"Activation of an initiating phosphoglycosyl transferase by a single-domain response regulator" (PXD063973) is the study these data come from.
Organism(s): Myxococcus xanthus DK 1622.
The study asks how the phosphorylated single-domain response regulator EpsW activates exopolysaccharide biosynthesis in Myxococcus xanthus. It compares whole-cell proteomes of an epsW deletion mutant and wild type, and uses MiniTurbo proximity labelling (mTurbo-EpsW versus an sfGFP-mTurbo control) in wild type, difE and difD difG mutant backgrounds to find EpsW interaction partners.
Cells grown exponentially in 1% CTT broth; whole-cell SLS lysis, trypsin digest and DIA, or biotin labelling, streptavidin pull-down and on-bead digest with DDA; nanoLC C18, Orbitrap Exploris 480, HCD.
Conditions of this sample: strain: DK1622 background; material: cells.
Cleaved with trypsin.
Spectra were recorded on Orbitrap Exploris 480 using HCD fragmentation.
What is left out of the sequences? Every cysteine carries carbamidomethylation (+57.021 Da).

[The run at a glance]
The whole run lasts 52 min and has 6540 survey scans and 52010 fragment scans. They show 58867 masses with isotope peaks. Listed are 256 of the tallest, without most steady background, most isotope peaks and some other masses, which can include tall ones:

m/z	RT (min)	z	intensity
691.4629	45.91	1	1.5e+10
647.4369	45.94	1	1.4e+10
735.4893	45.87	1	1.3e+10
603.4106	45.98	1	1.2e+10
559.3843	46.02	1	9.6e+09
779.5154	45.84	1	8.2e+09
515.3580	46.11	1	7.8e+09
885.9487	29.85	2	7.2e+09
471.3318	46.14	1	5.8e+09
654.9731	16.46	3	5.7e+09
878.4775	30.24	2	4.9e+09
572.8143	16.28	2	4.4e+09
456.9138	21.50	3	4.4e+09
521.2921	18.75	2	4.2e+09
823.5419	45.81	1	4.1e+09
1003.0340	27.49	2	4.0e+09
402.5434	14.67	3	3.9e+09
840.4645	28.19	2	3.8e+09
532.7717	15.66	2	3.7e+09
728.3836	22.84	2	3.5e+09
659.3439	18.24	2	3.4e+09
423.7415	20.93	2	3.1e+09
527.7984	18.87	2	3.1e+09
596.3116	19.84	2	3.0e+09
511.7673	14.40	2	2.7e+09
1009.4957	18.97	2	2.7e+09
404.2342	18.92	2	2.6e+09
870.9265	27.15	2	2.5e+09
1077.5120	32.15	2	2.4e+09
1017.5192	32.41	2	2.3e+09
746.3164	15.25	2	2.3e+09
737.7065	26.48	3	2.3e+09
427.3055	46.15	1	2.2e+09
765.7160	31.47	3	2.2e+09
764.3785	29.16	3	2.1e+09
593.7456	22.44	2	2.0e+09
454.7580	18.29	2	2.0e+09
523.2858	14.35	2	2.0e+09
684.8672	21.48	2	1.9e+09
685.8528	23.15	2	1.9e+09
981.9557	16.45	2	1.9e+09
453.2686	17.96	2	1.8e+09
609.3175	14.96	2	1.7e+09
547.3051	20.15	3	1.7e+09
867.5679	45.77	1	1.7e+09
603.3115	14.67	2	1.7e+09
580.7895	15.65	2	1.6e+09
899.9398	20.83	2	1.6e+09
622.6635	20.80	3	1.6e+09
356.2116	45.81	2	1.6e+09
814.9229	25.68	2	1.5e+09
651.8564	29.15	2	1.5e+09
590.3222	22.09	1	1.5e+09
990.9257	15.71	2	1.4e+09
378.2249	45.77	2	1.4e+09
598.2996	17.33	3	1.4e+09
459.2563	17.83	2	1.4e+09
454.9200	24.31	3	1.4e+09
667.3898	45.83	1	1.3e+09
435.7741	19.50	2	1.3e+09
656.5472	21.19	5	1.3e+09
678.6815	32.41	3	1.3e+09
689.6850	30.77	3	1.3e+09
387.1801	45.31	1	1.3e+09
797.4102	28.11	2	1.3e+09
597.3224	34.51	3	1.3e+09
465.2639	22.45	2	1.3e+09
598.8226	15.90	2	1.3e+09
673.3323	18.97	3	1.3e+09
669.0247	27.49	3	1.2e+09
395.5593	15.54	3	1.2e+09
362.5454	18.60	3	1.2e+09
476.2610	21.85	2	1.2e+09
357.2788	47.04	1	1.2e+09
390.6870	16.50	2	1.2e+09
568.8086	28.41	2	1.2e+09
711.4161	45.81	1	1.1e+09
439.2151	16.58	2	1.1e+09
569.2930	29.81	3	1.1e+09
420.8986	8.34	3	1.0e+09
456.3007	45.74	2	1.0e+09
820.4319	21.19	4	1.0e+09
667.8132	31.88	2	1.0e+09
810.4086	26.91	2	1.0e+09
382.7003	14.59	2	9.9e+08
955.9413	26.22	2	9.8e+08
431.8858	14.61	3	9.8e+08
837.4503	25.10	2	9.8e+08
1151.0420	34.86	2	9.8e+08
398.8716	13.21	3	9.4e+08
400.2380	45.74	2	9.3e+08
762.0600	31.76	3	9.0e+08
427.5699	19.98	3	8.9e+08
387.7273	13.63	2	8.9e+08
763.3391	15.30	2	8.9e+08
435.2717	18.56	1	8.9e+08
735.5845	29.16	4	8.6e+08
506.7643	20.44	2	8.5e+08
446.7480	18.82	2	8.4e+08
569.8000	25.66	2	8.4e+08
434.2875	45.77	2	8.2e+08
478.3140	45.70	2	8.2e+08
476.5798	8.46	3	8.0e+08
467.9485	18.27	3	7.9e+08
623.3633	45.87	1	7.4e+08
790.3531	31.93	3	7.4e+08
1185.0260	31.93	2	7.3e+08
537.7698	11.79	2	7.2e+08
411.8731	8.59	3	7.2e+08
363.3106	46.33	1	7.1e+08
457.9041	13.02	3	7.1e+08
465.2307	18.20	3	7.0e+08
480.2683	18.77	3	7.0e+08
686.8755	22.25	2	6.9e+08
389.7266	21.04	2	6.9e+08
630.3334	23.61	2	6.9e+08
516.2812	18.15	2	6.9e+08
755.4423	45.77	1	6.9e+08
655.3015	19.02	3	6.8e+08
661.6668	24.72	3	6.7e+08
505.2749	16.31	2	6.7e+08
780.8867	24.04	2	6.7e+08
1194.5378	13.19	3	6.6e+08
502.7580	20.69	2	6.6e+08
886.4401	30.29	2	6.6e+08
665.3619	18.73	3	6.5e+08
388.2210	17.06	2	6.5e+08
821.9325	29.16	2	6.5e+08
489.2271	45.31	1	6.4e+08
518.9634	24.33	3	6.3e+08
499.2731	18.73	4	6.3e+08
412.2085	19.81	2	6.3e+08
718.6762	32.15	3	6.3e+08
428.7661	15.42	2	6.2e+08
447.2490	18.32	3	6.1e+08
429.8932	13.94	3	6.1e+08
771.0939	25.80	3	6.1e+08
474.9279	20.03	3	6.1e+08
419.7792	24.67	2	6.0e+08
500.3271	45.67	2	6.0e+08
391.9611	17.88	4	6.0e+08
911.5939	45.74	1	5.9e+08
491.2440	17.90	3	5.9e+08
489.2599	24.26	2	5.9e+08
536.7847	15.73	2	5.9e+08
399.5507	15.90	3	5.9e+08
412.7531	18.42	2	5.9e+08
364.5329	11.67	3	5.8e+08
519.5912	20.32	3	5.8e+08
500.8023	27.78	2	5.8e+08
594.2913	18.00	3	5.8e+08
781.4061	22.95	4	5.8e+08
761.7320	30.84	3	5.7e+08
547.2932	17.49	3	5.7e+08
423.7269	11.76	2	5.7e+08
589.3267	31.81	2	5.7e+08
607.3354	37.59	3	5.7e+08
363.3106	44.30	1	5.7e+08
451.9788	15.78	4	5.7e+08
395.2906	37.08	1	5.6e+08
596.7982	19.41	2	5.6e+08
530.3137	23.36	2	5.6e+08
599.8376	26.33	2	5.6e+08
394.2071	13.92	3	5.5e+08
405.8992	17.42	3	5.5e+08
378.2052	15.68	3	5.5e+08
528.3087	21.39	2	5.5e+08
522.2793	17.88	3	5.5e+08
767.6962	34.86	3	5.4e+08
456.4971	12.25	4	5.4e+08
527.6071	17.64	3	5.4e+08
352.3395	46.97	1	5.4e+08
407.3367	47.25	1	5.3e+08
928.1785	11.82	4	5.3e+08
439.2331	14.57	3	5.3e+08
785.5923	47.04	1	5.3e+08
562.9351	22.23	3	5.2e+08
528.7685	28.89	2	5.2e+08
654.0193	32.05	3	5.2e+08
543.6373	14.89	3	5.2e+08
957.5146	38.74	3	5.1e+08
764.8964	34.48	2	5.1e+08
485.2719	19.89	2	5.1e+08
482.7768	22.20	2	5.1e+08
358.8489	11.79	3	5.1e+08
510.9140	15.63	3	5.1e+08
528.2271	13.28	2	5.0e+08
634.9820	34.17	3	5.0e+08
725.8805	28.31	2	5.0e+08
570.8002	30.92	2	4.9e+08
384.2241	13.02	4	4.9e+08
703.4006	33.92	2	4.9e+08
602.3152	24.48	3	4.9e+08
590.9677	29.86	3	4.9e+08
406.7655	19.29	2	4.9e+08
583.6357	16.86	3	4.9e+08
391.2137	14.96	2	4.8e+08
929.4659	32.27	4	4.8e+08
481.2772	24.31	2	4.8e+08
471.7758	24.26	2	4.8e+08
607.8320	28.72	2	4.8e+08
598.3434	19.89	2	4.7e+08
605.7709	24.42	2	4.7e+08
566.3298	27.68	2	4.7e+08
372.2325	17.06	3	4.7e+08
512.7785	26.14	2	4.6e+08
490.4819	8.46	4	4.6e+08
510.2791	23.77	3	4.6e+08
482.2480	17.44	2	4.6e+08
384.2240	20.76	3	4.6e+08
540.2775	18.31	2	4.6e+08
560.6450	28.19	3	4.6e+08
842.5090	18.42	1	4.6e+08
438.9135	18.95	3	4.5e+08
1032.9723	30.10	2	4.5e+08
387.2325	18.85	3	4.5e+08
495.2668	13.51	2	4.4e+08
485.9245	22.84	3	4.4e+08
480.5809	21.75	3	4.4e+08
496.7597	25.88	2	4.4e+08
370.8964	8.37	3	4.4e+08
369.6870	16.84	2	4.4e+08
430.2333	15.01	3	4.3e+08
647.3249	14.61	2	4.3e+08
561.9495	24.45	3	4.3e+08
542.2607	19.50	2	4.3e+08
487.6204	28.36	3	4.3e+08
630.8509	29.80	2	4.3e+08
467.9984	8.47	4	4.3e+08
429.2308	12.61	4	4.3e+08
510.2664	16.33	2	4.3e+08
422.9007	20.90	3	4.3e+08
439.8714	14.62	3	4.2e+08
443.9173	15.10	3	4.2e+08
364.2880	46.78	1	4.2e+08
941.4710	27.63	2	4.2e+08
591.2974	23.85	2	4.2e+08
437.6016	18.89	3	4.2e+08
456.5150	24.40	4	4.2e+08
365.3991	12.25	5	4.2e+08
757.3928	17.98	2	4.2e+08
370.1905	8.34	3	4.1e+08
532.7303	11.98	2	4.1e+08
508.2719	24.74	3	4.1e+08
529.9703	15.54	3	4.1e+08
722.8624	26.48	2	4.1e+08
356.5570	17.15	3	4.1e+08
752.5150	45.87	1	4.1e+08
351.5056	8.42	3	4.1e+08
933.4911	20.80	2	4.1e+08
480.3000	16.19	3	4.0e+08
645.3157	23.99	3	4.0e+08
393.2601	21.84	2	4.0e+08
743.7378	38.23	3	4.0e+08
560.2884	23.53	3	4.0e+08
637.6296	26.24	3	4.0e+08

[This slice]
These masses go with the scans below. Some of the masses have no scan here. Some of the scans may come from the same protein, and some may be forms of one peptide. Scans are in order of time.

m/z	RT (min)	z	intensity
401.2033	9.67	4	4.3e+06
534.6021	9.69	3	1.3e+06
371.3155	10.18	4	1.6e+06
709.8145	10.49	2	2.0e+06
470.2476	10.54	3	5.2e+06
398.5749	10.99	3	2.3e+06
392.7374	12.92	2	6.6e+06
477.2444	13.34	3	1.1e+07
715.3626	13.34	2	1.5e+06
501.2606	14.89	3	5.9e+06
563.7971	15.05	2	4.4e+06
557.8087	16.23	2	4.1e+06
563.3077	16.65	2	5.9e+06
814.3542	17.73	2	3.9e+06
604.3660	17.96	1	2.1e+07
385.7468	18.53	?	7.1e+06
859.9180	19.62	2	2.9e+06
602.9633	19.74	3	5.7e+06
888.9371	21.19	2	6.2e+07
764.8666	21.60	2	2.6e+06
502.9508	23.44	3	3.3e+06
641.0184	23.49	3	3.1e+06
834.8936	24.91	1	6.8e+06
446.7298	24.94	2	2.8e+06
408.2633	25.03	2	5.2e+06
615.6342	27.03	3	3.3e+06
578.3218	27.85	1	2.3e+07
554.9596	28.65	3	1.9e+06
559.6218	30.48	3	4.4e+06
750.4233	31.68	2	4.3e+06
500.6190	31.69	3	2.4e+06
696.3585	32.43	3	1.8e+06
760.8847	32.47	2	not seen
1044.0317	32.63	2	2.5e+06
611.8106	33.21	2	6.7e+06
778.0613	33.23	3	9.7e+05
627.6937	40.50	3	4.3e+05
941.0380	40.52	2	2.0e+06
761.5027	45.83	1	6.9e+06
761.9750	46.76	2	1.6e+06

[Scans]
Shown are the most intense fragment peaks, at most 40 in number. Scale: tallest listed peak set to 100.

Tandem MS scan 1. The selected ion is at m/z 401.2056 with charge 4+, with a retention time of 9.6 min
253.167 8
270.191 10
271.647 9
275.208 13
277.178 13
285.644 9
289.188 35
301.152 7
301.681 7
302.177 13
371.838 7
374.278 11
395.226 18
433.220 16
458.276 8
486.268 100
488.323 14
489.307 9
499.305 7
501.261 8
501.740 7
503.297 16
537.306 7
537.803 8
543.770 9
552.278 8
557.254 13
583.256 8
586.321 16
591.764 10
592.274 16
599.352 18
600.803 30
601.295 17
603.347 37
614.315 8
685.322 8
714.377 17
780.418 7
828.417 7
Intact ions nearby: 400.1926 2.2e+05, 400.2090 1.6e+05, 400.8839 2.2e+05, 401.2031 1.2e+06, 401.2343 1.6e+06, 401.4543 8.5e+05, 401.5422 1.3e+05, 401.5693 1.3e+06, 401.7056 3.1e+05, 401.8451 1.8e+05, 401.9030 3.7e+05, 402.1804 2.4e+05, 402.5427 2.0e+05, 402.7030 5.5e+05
Sequence: TGKDPGEHYQSLAAK, strong
Source protein: Phosphoglucomutase (pgm, Q1D2S8)
Fragment ions:
y3 289.19
y5 489.31
y7 780.42
y10(2+) 552.28
y11(2+) 600.80
b7 685.32
b10(2+) 557.25
b10(3+) 371.84
y6-H2O 599.35
y10-NH3(2+) 543.77
b11-H2O(2+) 591.76
internal GKD 301.15
Apparently also in the isolation window: LRSEIDNVKK/3 at m/z 401.23, with b2 270.19, y2 275.21, y3 374.28, b4 486.27, y4 488.32, y5 603.35, b6 714.38

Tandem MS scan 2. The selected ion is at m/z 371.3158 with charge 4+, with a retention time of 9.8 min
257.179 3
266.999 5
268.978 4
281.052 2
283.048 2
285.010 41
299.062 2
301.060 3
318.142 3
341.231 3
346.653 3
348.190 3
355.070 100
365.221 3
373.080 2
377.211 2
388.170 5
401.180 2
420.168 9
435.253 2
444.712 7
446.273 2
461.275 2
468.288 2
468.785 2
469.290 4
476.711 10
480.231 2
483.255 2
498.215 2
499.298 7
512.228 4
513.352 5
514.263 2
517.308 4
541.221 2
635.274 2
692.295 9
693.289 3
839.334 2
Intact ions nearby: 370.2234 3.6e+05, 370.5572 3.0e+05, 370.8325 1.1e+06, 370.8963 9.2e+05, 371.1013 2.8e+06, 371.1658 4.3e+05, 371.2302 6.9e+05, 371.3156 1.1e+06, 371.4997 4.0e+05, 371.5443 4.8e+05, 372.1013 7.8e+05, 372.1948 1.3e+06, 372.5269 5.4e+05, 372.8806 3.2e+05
Sequence: unknown

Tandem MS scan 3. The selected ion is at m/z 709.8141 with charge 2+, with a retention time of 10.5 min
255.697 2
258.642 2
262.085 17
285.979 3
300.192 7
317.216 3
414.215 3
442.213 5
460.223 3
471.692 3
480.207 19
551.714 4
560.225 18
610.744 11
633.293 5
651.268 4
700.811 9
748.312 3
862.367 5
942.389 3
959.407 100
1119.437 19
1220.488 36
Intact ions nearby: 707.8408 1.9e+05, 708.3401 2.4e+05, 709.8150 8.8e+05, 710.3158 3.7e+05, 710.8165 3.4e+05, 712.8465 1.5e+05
Sequence: VVTCPNDEEEAR, very strong
Source protein: DNA 3'-5' helicase (MXAN_1992, Q1DAU6)
Fragment ions:
y6 748.31
y8 959.41
y8(2+) 480.21
y9 1119.44
y9(2+) 560.23
y10 1220.49
y10(2+) 610.74
b3 300.19
b4 460.22
y8-NH3 942.39
y8-NH3(2+) 471.69
y9-NH3(2+) 551.71
b4-H2O 442.21
precursor-H2O(2+) 700.81
internal TC 262.09

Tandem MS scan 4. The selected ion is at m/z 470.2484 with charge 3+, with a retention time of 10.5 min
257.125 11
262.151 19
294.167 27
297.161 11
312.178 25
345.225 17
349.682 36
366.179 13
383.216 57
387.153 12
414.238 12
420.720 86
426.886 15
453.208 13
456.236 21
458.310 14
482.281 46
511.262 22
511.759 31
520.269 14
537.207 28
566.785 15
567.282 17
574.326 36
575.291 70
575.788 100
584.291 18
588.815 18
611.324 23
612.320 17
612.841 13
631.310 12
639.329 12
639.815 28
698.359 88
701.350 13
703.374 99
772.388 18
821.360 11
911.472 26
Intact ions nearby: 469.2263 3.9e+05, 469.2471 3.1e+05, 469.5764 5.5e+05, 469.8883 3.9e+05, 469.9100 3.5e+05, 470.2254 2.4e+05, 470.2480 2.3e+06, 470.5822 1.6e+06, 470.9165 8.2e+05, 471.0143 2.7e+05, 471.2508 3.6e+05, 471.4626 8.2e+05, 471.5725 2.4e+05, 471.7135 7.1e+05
Sequence: LQQQGGVSEVAHR, very strong
Source protein: Efflux transporter, RND family, MFP subunit (MXAN_0666, Q1DEI9)
Fragment ions:
y2 312.18
y3 383.22
y4 482.28
y5 611.32
y6 698.36
y6(2+) 349.68
y9 911.47
y9(2+) 456.24
y10(2+) 520.27
y11(2+) 584.29
b6 612.32
y2-H2O 294.17
y5-H2O(2+) 297.16
y10-H2O(2+) 511.26
y10-NH3(2+) 511.76
y11-H2O(2+) 575.29
y11-NH3(2+) 575.79
y12-H2O(2+) 639.33
y12-NH3(2+) 639.82
internal QQ 257.13

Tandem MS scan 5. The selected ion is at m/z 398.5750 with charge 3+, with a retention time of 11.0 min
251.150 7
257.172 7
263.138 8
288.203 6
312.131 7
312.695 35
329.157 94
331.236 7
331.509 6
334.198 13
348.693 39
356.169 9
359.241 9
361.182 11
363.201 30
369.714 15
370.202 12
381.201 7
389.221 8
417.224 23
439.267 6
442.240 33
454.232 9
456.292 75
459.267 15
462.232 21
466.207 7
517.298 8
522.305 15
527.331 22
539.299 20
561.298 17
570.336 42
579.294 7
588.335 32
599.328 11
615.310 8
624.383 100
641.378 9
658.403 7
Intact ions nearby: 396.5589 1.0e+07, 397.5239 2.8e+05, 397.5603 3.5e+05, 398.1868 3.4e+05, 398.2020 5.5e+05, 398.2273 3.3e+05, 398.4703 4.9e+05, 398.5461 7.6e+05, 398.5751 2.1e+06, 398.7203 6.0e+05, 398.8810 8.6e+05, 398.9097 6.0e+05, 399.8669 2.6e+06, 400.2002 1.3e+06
Sequence: RGDIKPAPALR, very strong
Source protein: Chemotaxis protein CheW (cheW, Q1D355)
Fragment ions:
y2 288.20
y3 359.24
y4 456.29
y5 527.33
y6 624.38
y6(2+) 312.70
b3 329.16
b4 442.24
b5 570.34
b6(2+) 334.20
b7(2+) 369.71
y4-NH3 439.27
b3-NH3 312.13

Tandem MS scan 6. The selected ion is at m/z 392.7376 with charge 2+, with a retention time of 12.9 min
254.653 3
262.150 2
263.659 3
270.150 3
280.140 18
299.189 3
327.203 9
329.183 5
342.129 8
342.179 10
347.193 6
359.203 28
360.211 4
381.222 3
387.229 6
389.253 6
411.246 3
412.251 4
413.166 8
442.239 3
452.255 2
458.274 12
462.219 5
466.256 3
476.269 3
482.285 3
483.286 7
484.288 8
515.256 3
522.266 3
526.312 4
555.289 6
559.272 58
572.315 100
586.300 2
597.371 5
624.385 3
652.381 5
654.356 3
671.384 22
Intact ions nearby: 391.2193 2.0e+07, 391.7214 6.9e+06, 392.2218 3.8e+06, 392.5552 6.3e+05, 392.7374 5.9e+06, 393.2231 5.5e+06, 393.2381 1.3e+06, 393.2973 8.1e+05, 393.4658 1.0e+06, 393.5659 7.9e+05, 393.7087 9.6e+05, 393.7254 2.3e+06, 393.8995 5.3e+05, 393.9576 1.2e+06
Sequence: IVNVPSR, very strong
Source protein: DNA 3'-5' helicase (MXAN_1992, Q1DAU6)
Fragment ions:
y2 262.15
y3 359.20
y4 458.27
y5 572.32
y6 671.38
b3 327.20
y3-NH3 342.18
y5-NH3 555.29
y6-NH3 654.36

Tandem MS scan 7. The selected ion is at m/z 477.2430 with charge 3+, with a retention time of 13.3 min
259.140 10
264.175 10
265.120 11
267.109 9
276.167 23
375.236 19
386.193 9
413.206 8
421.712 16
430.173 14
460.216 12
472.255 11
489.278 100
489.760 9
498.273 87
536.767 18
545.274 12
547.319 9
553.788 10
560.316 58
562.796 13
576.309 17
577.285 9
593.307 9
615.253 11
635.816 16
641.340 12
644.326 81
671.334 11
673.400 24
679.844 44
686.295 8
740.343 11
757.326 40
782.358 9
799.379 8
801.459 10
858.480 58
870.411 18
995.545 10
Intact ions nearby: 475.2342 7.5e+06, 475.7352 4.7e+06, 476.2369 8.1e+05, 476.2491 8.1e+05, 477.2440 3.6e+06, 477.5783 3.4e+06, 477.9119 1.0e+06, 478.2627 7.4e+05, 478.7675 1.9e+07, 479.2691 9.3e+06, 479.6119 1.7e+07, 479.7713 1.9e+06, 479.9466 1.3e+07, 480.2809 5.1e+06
Sequence: AAYEHGQLANVTR, very strong
Source protein: DNA 3'-5' helicase (MXAN_1992, Q1DAU6)
Fragment ions:
y2 276.17
y3 375.24
y4 489.28
y5 560.32
y6 673.40
y7 801.46
y8 858.48
y9 995.55
y9(2+) 498.27
y10(2+) 562.80
y11(2+) 644.33
y12(2+) 679.84
b7 757.33
b8 870.41
y2-NH3 259.14
y4-NH3 472.26
y9-NH3(2+) 489.76
y10-H2O(2+) 553.79
y11-NH3(2+) 635.82
y12-NH3(2+) 671.33
internal EH 267.11
internal YEH 430.17

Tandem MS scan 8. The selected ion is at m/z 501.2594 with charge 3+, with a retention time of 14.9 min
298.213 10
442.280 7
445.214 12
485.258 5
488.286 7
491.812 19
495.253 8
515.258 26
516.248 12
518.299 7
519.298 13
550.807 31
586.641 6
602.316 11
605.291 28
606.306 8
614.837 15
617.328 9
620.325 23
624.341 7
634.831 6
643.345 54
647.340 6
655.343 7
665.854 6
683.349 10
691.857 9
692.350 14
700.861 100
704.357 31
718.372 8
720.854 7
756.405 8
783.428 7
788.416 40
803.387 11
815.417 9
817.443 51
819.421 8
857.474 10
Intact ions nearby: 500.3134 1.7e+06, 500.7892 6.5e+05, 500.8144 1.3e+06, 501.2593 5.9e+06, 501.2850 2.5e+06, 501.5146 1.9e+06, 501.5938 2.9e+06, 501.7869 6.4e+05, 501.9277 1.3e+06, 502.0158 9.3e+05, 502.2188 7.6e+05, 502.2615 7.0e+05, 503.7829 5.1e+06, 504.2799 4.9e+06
Sequence: TN[Deamidated]GQSRPIEETLR, very strong
Source protein: DNA 3'-5' helicase (MXAN_1992, Q1DAU6)
Fragment ions:
y4 518.30
y5 647.34
y7 857.47
y9(2+) 550.81
y10(2+) 614.84
y11(2+) 643.35
y12(2+) 700.86
y11-NH3(2+) 634.83
y12-H2O(2+) 691.86
y12-NH3(2+) 692.35
precursor-H2O(3+) 495.25

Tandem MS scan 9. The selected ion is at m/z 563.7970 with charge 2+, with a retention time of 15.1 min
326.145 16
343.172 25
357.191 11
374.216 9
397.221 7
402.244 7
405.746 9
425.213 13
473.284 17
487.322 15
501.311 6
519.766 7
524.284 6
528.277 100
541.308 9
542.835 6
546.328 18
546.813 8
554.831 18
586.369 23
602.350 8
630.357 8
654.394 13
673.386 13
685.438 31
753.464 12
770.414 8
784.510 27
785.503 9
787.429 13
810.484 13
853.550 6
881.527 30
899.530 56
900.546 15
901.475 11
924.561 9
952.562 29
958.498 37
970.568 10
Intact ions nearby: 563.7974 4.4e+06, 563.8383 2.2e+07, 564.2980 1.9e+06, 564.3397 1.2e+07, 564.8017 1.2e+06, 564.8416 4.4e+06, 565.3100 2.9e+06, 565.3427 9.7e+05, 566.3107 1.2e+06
Sequence: APGNNADIGGLK, very strong
Source protein: Phosphoglucomutase (pgm, Q1D2S8)
Fragment ions:
y5 487.32
y6 602.35
y7 673.39
y8 787.43
y9 901.48
y10 958.50
y11(2+) 528.28
y11-NH3(2+) 519.77
Apparently also in the isolation window: ARDVVIVGAAR/2 at m/z 563.84, with b3 343.17, y4 374.22, y5 473.28, b5 541.31, y6 586.37, b6 654.39, y7 685.44, b7 753.46, b8 810.48, y9 899.53, b10 952.56

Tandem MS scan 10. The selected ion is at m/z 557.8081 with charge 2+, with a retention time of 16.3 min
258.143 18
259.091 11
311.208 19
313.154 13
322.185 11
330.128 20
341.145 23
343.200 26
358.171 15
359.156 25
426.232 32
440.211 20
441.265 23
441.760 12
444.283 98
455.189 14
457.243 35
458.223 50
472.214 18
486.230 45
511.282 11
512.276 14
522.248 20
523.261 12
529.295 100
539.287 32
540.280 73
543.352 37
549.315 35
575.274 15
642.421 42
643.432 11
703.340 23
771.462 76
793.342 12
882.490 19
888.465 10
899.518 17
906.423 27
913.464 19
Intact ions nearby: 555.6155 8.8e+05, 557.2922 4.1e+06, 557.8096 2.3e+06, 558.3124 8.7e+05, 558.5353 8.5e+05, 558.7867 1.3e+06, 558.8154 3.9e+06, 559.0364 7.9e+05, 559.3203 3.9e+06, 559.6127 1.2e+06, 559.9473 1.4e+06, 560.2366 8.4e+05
Sequence: GSAQEVVPTVK, very strong
Source protein: Efflux transporter, RND family, MFP subunit (MXAN_0666, Q1DEI9)
Fragment ions:
y4 444.28
y5 543.35
y6 642.42
y7 771.46
y8 899.52
y10(2+) 529.30
y8-NH3 882.49
b5-H2O 455.19

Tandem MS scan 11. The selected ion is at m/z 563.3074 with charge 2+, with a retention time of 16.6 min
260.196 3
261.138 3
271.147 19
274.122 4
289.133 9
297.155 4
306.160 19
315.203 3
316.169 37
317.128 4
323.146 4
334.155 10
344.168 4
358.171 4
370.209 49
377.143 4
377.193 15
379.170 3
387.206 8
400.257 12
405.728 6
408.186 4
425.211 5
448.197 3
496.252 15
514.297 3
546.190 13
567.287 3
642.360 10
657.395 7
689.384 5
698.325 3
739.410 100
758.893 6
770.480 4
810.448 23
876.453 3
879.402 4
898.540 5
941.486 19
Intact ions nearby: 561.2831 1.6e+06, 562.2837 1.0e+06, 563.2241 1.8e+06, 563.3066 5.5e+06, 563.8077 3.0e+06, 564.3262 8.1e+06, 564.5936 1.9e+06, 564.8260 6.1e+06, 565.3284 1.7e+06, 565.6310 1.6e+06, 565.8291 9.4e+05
Sequence: ALMAPGAAQAPK, very strong
Source protein: DifB protein (difB, Q1CXR1)
Fragment ions:
y3 315.20
y5 514.30
y7 642.36
y8 739.41
y8(2+) 370.21
y9 810.45
y9(2+) 405.73
y10 941.49
b3 316.17
b4 387.21
internal QAP 297.16
internal PGAAQ 425.21
internal PGAAQA 496.25

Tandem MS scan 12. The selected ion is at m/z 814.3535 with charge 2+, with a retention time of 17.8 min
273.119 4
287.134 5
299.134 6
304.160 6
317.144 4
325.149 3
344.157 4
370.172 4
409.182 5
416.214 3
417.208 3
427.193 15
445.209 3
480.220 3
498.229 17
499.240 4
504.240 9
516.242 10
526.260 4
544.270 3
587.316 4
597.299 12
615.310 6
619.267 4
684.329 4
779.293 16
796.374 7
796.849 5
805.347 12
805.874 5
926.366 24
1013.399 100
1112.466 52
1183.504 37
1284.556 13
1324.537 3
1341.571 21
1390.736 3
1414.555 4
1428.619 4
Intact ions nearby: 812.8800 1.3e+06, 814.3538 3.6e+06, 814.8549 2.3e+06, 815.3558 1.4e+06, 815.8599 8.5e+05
Sequence: AGASGTAVSFCDAEER, very strong
Source protein: DEAD-box ATP-dependent RNA helicase RhpA (MXAN_4081, Q1D514)
Fragment ions:
y2 304.16
y4 504.24
y5 619.27
y6 779.29
y7 926.37
y8 1013.40
y9 1112.47
y10 1183.50
y11 1284.56
y12 1341.57
y13 1428.62
b4 287.13
b5 344.16
b6 445.21
b7 516.24
b8 615.31
b14 1324.54
b6-H2O 427.19
b7-H2O 498.23
b8-H2O 597.30
b9-H2O 684.33
a6 417.21
a8 587.32
precursor-H2O(2+) 805.35
internal GASG 273.12
internal ASGT 317.14

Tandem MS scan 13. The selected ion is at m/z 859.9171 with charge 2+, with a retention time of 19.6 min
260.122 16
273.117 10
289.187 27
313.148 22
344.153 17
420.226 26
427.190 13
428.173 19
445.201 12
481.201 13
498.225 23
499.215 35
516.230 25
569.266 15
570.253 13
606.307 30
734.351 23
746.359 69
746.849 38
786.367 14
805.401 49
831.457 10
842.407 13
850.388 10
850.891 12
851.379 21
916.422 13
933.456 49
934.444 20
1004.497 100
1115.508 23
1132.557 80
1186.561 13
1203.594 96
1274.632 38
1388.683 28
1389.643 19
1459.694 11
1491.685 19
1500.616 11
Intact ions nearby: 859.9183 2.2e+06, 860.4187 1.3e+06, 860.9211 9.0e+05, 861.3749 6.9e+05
Sequence: TASANAAQAQAQWMAAK, very strong
Source protein: Efflux transporter, RND family, MFP subunit (MXAN_0666, Q1DEI9)
Fragment ions:
y3 289.19
y4 420.23
y5 606.31
y6 734.35
y7 805.40
y8 933.46
y9 1004.50
y10 1132.56
y11 1203.59
y12 1274.63
y13 1388.68
y14 1459.69
b3 260.12
b5 445.20
b9 786.37
y8-NH3 916.42
y11-NH3 1186.56
b4-H2O 313.15
b5-H2O 427.19
b5-NH3 428.17
b6-H2O 498.23
b6-NH3 499.22
b7-H2O 569.27
b7-NH3 570.25
internal SAN 273.12
internal ASAN 344.15

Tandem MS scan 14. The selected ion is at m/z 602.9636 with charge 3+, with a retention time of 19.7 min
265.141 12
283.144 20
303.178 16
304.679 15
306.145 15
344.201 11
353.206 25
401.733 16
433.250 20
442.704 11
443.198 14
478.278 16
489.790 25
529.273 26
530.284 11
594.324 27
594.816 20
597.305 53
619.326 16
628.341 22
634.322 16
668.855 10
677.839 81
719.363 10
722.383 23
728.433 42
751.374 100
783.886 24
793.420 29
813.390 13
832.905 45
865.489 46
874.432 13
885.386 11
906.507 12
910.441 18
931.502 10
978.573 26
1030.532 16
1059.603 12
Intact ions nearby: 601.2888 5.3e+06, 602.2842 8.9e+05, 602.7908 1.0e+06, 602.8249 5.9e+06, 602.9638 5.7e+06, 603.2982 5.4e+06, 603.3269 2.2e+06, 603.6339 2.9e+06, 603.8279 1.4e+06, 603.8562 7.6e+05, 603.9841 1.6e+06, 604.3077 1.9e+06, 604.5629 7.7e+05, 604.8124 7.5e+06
Sequence: AAYFSGRPDVDVPEQR, strong
Source protein: Phosphoglucomutase (pgm, Q1D2S8)
Fragment ions:
y2 303.18
y4 529.27
y4(2+) 265.14
y5 628.34
y11(2+) 634.32
y12(2+) 677.84
y13(2+) 751.37
y14(2+) 832.91
b3 306.15
y10-NH3(2+) 597.31

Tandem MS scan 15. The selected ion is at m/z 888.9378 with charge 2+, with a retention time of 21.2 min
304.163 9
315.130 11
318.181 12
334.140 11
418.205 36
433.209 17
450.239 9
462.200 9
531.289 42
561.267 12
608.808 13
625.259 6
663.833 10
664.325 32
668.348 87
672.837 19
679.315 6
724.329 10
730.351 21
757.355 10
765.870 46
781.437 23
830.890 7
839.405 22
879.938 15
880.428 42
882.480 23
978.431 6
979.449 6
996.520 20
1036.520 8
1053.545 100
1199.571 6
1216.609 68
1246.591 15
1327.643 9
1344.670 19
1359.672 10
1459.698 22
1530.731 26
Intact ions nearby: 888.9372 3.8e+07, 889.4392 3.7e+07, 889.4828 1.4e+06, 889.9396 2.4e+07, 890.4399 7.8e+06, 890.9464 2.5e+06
Sequence: unidentified

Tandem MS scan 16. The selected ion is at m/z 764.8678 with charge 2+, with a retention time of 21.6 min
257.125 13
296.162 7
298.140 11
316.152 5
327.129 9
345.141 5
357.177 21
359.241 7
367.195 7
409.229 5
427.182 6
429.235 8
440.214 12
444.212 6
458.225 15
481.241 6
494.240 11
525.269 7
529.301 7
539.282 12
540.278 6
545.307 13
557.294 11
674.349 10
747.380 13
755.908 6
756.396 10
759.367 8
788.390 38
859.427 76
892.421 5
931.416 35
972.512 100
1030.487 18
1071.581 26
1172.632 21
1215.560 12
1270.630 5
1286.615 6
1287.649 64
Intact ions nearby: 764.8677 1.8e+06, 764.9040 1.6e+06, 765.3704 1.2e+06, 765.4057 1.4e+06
Sequence: ELAGQVGDSFGTYGK, very strong
Source protein: DEAD-box ATP-dependent RNA helicase RhpA (MXAN_4081, Q1D514)
Fragment ions:
y3 367.20
y5 525.27
y7 759.37
y9 931.42
y10 1030.49
y12 1215.56
y13 1286.62
b3-H2O 296.16
b5-H2O 481.24
Apparently also in the isolation window: LQDTVLANEGEIAR/2 at m/z 764.90, with b3 357.18, y3 359.24, b4 458.23, y5 545.31, b5 557.29, y6 674.35, y7 788.39, y8 859.43, y9 972.51, y10 1071.58, y11 1172.63, y12 1287.65

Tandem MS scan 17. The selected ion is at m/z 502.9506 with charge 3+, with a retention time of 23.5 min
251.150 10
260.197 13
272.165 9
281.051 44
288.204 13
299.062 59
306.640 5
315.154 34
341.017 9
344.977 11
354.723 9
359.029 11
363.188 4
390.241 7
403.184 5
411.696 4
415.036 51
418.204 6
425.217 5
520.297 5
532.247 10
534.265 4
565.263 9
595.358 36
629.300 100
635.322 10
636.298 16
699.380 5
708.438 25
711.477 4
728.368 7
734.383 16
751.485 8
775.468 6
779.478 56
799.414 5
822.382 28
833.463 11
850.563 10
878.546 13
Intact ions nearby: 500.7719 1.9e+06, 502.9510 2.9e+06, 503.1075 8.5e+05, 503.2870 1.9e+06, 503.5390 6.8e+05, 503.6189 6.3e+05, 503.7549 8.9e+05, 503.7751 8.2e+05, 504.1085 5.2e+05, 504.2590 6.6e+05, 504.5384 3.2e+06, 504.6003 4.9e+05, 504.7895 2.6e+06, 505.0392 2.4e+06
Sequence: RIPVELAVPNADGR, strong
Source protein: Efflux transporter, RND family, MFP subunit (MXAN_0666, Q1DEI9)
Fragment ions:
y4 418.20
y5 532.25
y6 629.30
y6(2+) 315.15
y7 728.37
b5 595.36
b6 708.44
b6(2+) 354.72
b7 779.48
b7(2+) 390.24
b8 878.55
y6-NH3(2+) 306.64
a7 751.49

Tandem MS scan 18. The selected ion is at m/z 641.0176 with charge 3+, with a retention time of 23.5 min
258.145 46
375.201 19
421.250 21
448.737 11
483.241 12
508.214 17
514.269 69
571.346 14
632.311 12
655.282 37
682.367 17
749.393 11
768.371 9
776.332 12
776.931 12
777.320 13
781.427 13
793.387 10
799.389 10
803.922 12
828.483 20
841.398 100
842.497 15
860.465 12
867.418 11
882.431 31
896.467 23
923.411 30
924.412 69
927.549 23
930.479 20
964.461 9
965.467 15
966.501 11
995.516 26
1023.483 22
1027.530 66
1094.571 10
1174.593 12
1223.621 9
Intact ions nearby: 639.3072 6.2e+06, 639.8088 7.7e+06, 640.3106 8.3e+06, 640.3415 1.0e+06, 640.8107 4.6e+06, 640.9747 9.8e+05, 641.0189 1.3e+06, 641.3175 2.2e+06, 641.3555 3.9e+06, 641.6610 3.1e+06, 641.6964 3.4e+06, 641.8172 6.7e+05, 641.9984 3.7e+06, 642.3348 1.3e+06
Sequence: HAVIFGGVGQNPQVQTLR, weak
Source protein: DEAD-box ATP-dependent RNA helicase RhpA (MXAN_4081, Q1D514), if the peptide is right
Fragment ions:
b4 421.25
b7 682.37
b8 781.43
b10 966.50
Apparently also in the isolation window: KIPDSAHFPPDIDTLEK/3 at m/z 641.67, with b7 749.39, b8 896.47, y8 930.48, y9 1027.53, y10 1174.59

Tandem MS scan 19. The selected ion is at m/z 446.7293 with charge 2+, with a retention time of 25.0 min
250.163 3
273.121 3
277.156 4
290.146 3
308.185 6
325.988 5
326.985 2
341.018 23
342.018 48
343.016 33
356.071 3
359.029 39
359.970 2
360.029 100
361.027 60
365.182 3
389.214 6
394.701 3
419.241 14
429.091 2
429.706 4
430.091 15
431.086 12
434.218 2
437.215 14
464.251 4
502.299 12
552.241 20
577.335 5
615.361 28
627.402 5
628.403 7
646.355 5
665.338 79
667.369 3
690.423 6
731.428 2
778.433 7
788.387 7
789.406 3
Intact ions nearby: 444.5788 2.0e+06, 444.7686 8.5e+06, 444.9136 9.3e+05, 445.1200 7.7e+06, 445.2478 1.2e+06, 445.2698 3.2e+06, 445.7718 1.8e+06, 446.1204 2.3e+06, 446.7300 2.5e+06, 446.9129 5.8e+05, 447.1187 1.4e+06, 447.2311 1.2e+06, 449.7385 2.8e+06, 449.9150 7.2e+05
Sequence: NILDFDR, very strong
Source protein: DNA 3'-5' helicase (MXAN_1992, Q1DAU6)
Fragment ions:
y2 290.15
y3 437.22
y4 552.24
y5 665.34
y2-NH3 273.12

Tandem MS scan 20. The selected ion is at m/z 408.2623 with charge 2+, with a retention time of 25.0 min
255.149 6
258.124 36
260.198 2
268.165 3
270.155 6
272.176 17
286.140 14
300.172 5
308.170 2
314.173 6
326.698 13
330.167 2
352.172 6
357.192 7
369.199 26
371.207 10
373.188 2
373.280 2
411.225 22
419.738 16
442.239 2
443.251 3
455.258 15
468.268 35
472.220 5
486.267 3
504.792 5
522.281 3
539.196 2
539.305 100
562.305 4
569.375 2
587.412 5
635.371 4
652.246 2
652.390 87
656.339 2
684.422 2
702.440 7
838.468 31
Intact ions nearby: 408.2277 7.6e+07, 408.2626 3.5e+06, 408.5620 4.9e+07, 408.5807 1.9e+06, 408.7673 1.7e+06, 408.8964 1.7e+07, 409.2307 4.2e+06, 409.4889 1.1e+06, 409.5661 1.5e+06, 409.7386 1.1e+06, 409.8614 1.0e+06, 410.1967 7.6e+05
Sequence: LDTLLLK, strong
Source protein: Efflux transporter, RND family, MFP subunit (MXAN_0666, Q1DEI9)
Fragment ions:
y2 260.20
y3 373.28
y5 587.41
y6 702.44
b3 330.17
b4 443.25
y6-H2O 684.42
Apparently also in the isolation window: VDVAWLAVHGR/3 at m/z 408.23, with b3 314.17, y3 369.20, y4 468.27, y5 539.31, y6 652.39, y7 838.47

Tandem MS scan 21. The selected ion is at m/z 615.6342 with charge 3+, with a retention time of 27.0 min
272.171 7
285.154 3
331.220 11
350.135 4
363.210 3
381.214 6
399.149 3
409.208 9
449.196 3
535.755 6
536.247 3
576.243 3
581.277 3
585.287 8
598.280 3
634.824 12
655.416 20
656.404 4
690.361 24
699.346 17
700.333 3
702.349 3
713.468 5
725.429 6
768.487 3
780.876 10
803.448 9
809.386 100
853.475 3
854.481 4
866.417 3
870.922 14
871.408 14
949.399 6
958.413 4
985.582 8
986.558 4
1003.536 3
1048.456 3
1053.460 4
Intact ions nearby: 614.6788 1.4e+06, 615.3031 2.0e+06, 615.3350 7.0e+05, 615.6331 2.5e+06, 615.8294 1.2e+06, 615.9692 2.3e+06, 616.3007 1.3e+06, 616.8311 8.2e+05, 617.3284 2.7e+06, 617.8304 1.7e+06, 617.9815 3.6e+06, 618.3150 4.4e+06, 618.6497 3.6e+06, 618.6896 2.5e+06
Sequence: NIGYEVVGGSEFFDRR, strong
Source protein: DNA 3'-5' helicase (MXAN_1992, Q1DAU6)
Fragment ions:
y2 331.22
y9(2+) 535.76
y10(2+) 585.29
y11(2+) 634.82
y12(2+) 699.35
y13(2+) 780.88
y14(2+) 809.39
b3 285.15
internal GYE 350.14

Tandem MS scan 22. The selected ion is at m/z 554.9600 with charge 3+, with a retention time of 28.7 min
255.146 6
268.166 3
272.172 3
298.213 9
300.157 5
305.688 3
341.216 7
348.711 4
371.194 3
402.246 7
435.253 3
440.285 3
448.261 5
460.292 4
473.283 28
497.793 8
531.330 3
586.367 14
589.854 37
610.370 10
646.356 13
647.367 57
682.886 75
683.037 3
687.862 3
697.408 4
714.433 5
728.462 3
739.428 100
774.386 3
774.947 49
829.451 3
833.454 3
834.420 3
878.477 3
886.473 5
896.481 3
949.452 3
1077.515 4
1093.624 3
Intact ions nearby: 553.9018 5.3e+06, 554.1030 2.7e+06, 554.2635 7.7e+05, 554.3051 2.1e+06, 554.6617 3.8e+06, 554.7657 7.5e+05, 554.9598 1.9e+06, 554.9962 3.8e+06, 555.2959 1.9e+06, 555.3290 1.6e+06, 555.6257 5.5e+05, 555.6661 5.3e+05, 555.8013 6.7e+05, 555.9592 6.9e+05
Sequence: KFAIADMGDQLANIR, very strong
Source protein: DNA 3'-5' helicase (MXAN_1992, Q1DAU6)
Fragment ions:
y3 402.25
y4 473.28
y5 586.37
y6 714.43
y7 829.45
y8 886.47
b4 460.29
b5 531.33
b6 646.36
b8 834.42
b9 949.45
b10 1077.52
y6-NH3 697.41

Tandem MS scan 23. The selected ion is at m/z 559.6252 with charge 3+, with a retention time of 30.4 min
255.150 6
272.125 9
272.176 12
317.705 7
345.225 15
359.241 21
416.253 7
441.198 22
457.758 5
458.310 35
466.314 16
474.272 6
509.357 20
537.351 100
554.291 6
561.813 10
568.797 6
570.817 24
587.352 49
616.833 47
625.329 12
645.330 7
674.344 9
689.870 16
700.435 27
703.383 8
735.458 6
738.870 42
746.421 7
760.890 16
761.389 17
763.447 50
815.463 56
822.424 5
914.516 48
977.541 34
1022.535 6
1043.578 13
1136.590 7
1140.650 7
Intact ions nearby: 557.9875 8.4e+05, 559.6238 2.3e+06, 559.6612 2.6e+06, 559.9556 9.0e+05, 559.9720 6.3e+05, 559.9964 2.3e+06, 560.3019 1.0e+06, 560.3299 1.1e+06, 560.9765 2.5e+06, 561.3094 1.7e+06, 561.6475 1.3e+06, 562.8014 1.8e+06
Sequence: GVDGVLNSLENFEKR, strong
Source protein: DNA 3'-5' helicase (MXAN_1992, Q1DAU6)
Fragment ions:
y6 822.42
y8 1022.54
y9 1136.59
y9(2+) 568.80
y10(2+) 625.33
y12(2+) 703.38
y13(2+) 760.89
b3 272.13
y10-NH3(2+) 616.83
y13(2+) 13C 761.39

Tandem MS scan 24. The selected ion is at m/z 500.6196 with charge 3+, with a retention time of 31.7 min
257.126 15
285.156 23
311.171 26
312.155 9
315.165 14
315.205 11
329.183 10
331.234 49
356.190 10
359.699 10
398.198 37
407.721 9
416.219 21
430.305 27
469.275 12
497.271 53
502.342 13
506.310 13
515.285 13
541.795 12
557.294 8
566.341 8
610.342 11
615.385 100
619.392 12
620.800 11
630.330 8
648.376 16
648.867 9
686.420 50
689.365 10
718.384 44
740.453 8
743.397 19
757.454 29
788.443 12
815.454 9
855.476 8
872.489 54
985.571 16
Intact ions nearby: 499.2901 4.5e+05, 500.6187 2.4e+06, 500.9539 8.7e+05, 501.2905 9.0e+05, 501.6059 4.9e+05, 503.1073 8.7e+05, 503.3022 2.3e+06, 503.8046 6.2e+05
Sequence: SVQTVLDAANAVIAK, very strong
Source protein: DNA 3'-5' helicase (MXAN_1992, Q1DAU6)
Fragment ions:
y3 331.23
y4 430.31
y6 615.39
y7 686.42
y8 757.45
y9 872.49
y10 985.57
b3 315.17
b4 416.22
b5 515.29
b7 743.40
y13-H2O(2+) 648.38
y13-NH3(2+) 648.87
b4-H2O 398.20
b5-H2O 497.27
internal AAN 257.13
internal NAV 285.16
internal VQT-H2O 311.17
internal VQT 329.18

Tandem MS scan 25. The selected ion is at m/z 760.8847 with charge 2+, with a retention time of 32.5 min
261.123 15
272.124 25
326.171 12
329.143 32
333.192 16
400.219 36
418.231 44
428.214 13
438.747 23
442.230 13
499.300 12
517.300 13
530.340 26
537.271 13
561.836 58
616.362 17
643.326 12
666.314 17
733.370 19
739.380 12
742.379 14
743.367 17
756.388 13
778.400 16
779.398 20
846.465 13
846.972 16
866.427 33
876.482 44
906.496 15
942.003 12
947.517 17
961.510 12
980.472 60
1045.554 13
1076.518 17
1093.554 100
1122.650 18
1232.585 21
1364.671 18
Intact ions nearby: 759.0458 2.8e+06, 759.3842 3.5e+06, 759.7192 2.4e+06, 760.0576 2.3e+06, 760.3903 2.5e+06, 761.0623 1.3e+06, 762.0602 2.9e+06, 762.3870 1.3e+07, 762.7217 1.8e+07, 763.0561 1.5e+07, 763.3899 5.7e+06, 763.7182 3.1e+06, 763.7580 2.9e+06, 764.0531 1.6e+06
Compared with scan 23, this peptide measures about 156.10 Da lighter. The peaks in common include scan 23's b3. Moved by the same mass: scan 23's y6 to 666.31 (y5 here), y8 to 866.43 (y7 here), y9 to 980.47 (y8 here).
Sequence: GVDGVLNSLENFEK, very strong
Source protein: DNA 3'-5' helicase (MXAN_1992, Q1DAU6)
Fragment ions:
y4 537.27
y5 666.31
y6 779.40
y7 866.43
y8 980.47
y9 1093.55
y12 1364.67
b3 272.12
b4 329.14
b5 428.21
b8 742.38
y9-NH3 1076.52
a5 400.22

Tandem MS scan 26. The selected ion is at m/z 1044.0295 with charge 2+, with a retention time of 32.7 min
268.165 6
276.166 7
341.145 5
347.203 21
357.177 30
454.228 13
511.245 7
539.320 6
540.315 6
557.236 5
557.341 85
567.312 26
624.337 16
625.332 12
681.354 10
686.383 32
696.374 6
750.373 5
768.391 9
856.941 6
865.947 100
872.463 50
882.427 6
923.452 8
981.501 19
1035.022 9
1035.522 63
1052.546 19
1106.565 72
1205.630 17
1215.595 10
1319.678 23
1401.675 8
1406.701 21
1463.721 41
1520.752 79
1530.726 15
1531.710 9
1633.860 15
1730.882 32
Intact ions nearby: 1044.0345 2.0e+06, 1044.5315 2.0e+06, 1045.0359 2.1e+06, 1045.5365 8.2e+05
Sequence: IGADPLGGSNVAYWEPIATR, very strong
Source protein: Phosphoglucomutase (pgm, Q1D2S8)
Fragment ions:
y2 276.17
y3 347.20
y5 557.34
y6 686.38
y7 872.46
y8 1035.52
y9 1106.57
y10 1205.63
y11 1319.68
y12 1406.70
y13 1463.72
y14 1520.75
y16 1730.88
y16(2+) 865.95
y17(2+) 923.45
b4 357.18
b5 454.23
b6 567.31
b7 624.34
b8 681.35
b9 768.39
b10 882.43
b11 981.50
b12 1052.55
b13 1215.60
b14 1401.68
b15 1530.73
y5-H2O 539.32
y5-NH3 540.32
y16-H2O(2+) 856.94
b9-H2O 750.37
precursor-H2O(2+) 1035.02
internal PLG 268.17
internal GADP 341.15

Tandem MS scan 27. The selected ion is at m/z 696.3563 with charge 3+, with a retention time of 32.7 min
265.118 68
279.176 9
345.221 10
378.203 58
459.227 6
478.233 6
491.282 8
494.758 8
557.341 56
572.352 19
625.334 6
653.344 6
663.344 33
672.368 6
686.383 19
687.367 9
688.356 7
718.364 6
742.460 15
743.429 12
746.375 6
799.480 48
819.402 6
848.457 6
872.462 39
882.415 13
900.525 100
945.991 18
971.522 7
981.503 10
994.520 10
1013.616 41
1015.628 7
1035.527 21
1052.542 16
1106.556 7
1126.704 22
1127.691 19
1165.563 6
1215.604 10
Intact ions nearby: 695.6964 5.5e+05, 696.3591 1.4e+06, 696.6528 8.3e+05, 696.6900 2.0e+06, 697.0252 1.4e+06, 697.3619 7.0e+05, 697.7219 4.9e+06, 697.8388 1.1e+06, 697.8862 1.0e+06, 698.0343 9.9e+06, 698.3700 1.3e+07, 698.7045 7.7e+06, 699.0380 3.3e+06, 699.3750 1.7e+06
The same neutral mass as scan 26, in a different charge state and at about the same time. Recurring here: that scan's b11, b12, b13, y5, y6, y7, y8 and y9.
Sequence: IGADPLGGSNVAYWEPIATR, strong
Source protein: Phosphoglucomutase (pgm, Q1D2S8)
Fragment ions:
y5 557.34
y5(2+) 279.18
y6 686.38
y7 872.46
y8 1035.53
y9 1106.56
b11 981.50
b12 1052.54
b13 1215.60
b8-H2O 663.34
Apparently also in the isolation window: TYLITGGLGGIGLR/2 at m/z 695.91, with b2 265.12, b3 378.20, y6 572.35, y8 742.46, y9 799.48, y10 900.53, y11 1013.62

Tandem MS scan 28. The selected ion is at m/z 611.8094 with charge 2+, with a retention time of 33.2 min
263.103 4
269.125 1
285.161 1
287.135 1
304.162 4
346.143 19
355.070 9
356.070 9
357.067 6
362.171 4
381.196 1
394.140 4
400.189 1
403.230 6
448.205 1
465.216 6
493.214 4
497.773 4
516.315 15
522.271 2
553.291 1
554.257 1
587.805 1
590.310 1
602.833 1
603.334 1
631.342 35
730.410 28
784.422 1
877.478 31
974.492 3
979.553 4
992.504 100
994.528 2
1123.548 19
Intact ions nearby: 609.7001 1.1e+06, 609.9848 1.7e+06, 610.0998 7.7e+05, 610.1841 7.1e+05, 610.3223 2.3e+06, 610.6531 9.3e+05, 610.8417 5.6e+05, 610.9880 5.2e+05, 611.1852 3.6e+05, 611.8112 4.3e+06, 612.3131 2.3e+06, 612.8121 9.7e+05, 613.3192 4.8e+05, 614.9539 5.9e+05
Sequence: VMDFVDLVER, very strong
Source protein: DNA 3'-5' helicase (MXAN_1992, Q1DAU6)
Fragment ions:
y2 304.16
y3 403.23
y4 516.32
y5 631.34
y6 730.41
y7 877.48
y8 992.50
y9 1123.55
b3 346.14
b4 493.21
y2-NH3 287.14
y8-H2O 974.49
a4 465.22
internal DF 263.10
internal DFV 362.17
internal MDF 394.14

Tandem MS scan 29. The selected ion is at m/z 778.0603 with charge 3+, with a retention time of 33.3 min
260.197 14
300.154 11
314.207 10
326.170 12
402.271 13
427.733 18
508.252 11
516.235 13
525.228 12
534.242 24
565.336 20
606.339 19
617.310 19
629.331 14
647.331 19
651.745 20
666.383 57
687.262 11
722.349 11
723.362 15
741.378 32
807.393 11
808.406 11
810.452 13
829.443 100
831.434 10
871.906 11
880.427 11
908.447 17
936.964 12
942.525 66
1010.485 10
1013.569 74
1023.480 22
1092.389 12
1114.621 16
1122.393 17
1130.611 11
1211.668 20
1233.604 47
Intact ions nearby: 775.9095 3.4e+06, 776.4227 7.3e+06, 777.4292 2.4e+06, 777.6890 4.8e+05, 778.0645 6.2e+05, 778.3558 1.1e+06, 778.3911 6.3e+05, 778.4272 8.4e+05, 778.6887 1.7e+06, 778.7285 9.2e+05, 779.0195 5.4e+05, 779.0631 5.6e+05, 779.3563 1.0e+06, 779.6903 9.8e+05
Sequence: EQGEVVVLASSPLDSVVDHPTPG, strong
Source protein: Efflux transporter, RND family, MFP subunit (MXAN_0666, Q1DEI9)
Fragment ions:
y5 508.25
y7 722.35
y9 908.45
y10 1023.48
y12 1233.60
y12(2+) 617.31
b7 741.38
b5-H2O 525.23
b7-H2O 723.36
internal PLD 326.17

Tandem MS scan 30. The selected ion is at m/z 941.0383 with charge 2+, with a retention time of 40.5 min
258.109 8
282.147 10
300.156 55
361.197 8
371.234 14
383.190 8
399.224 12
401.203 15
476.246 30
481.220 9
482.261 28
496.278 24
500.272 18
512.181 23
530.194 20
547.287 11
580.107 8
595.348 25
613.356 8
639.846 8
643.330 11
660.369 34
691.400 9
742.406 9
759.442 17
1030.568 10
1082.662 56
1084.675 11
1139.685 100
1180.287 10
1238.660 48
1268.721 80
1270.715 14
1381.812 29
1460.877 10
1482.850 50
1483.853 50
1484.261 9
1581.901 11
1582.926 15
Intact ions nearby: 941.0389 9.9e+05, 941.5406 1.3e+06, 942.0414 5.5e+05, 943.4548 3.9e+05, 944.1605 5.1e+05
Sequence: EAVVTLEGPLLVLAGAGSGK, weak / EAVVTIEGPLLVLAGAGSGK, weak
I/L variants: identical fragment masses.
Source protein: DNA 3'-5' helicase (MXAN_1992, Q1DAU6)
Fragment ions under the best match:
y6 476.25
y7 547.29
y8 660.37
y9 759.44
y12 1082.66
y13 1139.69
y14 1268.72
y15 1381.81
y15(2+) 691.40
y16 1482.85
y17 1581.90
b3 300.16
b4 399.22
b5 500.27
b6 613.36
b7 742.41
y8-NH3 643.33
b3-H2O 282.15
b5-H2O 482.26
b6-H2O 595.35
internal TLEG 401.20
y16 13C 1483.85

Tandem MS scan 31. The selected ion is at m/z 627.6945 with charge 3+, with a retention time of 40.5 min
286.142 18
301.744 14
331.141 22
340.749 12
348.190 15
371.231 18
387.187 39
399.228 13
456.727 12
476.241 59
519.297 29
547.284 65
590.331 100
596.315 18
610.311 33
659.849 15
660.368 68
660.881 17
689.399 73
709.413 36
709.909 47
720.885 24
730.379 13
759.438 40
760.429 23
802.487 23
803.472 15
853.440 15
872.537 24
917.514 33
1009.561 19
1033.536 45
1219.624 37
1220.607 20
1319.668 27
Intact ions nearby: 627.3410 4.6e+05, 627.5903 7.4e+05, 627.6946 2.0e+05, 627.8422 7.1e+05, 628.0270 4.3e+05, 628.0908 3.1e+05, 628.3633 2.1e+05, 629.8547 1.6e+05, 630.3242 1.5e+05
Sequence: EAVVTLEGPLLVLAGAGSGK, weak / EAVVTIEGPLLVLAGAGSGK, weak
I/L variants: identical fragment masses.
Source protein: DNA 3'-5' helicase (MXAN_1992, Q1DAU6)
Fragment ions under the best match:
y4 348.19
y6 476.24
y7 547.28
y8 660.37
y9 759.44
y10 872.54
b4 399.23
b10 1009.56
a4 371.23
Apparently also in the isolation window: LQVEHPVTEWVTGLDLVAMQIK/4 at m/z 627.34, with y4 519.30, y5 590.33, y6 689.40, y7 802.49, y8 917.51, b9 1033.54

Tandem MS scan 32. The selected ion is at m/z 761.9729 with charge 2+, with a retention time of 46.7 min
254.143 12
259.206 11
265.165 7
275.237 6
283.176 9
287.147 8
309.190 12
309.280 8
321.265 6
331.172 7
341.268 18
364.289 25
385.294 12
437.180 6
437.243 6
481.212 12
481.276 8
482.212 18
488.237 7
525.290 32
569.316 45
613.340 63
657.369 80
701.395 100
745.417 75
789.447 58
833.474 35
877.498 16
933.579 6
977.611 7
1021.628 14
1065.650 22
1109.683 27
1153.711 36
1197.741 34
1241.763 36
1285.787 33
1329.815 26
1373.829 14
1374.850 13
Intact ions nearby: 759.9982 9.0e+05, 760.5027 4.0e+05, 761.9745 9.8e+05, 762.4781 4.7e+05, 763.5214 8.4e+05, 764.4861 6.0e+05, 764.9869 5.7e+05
Sequence: no confident match

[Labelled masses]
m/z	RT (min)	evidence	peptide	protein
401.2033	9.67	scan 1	TGKDPGEHYQSLAAK	pgm
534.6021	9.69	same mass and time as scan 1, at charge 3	TGKDPGEHYQSLAAK	pgm
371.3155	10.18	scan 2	unknown	-
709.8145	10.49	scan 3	VVTCPNDEEEAR	DNA 3'-5' helicase (Q1DAU6)
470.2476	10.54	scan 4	LQQQGGVSEVAHR	Efflux transporter, RND family, MFP subunit (Q1DEI9)
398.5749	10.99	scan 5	RGDIKPAPALR	cheW
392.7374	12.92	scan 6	IVNVPSR	DNA 3'-5' helicase (Q1DAU6)
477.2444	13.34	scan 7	AAYEHGQLANVTR	DNA 3'-5' helicase (Q1DAU6)
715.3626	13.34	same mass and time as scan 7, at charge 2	AAYEHGQLANVTR	DNA 3'-5' helicase (Q1DAU6)
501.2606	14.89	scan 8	TN[Deamidated]GQSRPIEETLR	DNA 3'-5' helicase (Q1DAU6)
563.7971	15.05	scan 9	APGNNADIGGLK	pgm
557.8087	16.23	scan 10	GSAQEVVPTVK	Efflux transporter, RND family, MFP subunit (Q1DEI9)
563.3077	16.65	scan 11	ALMAPGAAQAPK	difB
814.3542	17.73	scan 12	AGASGTAVSFCDAEER	DEAD-box ATP-dependent RNA helicase RhpA (Q1D514)
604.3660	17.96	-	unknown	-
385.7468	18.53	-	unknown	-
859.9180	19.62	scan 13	TASANAAQAQAQWMAAK	Efflux transporter, RND family, MFP subunit (Q1DEI9)
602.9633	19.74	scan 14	AAYFSGRPDVDVPEQR	pgm
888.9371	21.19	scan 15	unknown	-
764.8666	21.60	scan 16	ELAGQVGDSFGTYGK	DEAD-box ATP-dependent RNA helicase RhpA (Q1D514)
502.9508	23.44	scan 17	RIPVELAVPNADGR	Efflux transporter, RND family, MFP subunit (Q1DEI9)
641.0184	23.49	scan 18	HAVIFGGVGQNPQVQTLR (uncertain)	DEAD-box ATP-dependent RNA helicase RhpA (Q1D514), if the peptide is right
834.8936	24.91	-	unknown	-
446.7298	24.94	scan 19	NILDFDR	DNA 3'-5' helicase (Q1DAU6)
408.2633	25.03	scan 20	LDTLLLK	Efflux transporter, RND family, MFP subunit (Q1DEI9)
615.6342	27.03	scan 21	NIGYEVVGGSEFFDRR	DNA 3'-5' helicase (Q1DAU6)
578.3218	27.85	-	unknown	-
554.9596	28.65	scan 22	KFAIADMGDQLANIR	DNA 3'-5' helicase (Q1DAU6)
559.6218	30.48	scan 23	GVDGVLNSLENFEKR	DNA 3'-5' helicase (Q1DAU6)
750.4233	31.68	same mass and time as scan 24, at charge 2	SVQTVLDAANAVIAK	DNA 3'-5' helicase (Q1DAU6)
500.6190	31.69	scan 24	SVQTVLDAANAVIAK	DNA 3'-5' helicase (Q1DAU6)
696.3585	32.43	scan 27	IGADPLGGSNVAYWEPIATR	pgm
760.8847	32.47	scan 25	GVDGVLNSLENFEK	DNA 3'-5' helicase (Q1DAU6)
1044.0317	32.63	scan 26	IGADPLGGSNVAYWEPIATR	pgm
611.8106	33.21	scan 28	VMDFVDLVER	DNA 3'-5' helicase (Q1DAU6)
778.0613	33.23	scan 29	EQGEVVVLASSPLDSVVDHPTPG	Efflux transporter, RND family, MFP subunit (Q1DEI9)
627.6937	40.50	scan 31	EAVVTLEGPLLVLAGAGSGK (I or L uncertain)	DNA 3'-5' helicase (Q1DAU6)
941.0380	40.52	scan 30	EAVVTLEGPLLVLAGAGSGK (I or L uncertain)	DNA 3'-5' helicase (Q1DAU6)
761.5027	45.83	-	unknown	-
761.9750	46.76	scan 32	unknown	-

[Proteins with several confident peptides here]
- Scans 1, 9, 14, 26 and 27: 4 peptides of Phosphoglucomutase (pgm, Q1D2S8). These scans cover residues 23-38, 229-248, 424-438 and 484-495 of its 545 residues.
- Scans 3, 6, 7, 8, 19, 21, 22, 23, 24, 25, 28, 30 and 31: 12 peptides of DNA 3'-5' helicase (MXAN_1992, Q1DAU6). These scans cover residues 12-31, 108-122, 262-268, 284-298, 319-330, 355-367, 370-385, 409-415, 457-466, 469-481 and 509-523 of its 691 residues.
- Scans 4, 10, 13, 17, 20 and 29: 6 peptides of Efflux transporter, RND family, MFP subunit (MXAN_0666, Q1DEI9). These scans cover residues 41-51, 142-171, 217-223, 269-282 and 337-359 of its 369 residues.
- Scans 12 and 16: 2 peptides of DEAD-box ATP-dependent RNA helicase RhpA (MXAN_4081, Q1D514). These scans cover residues 85-99 and 338-353 of its 501 residues. Scan 18 may belong here too.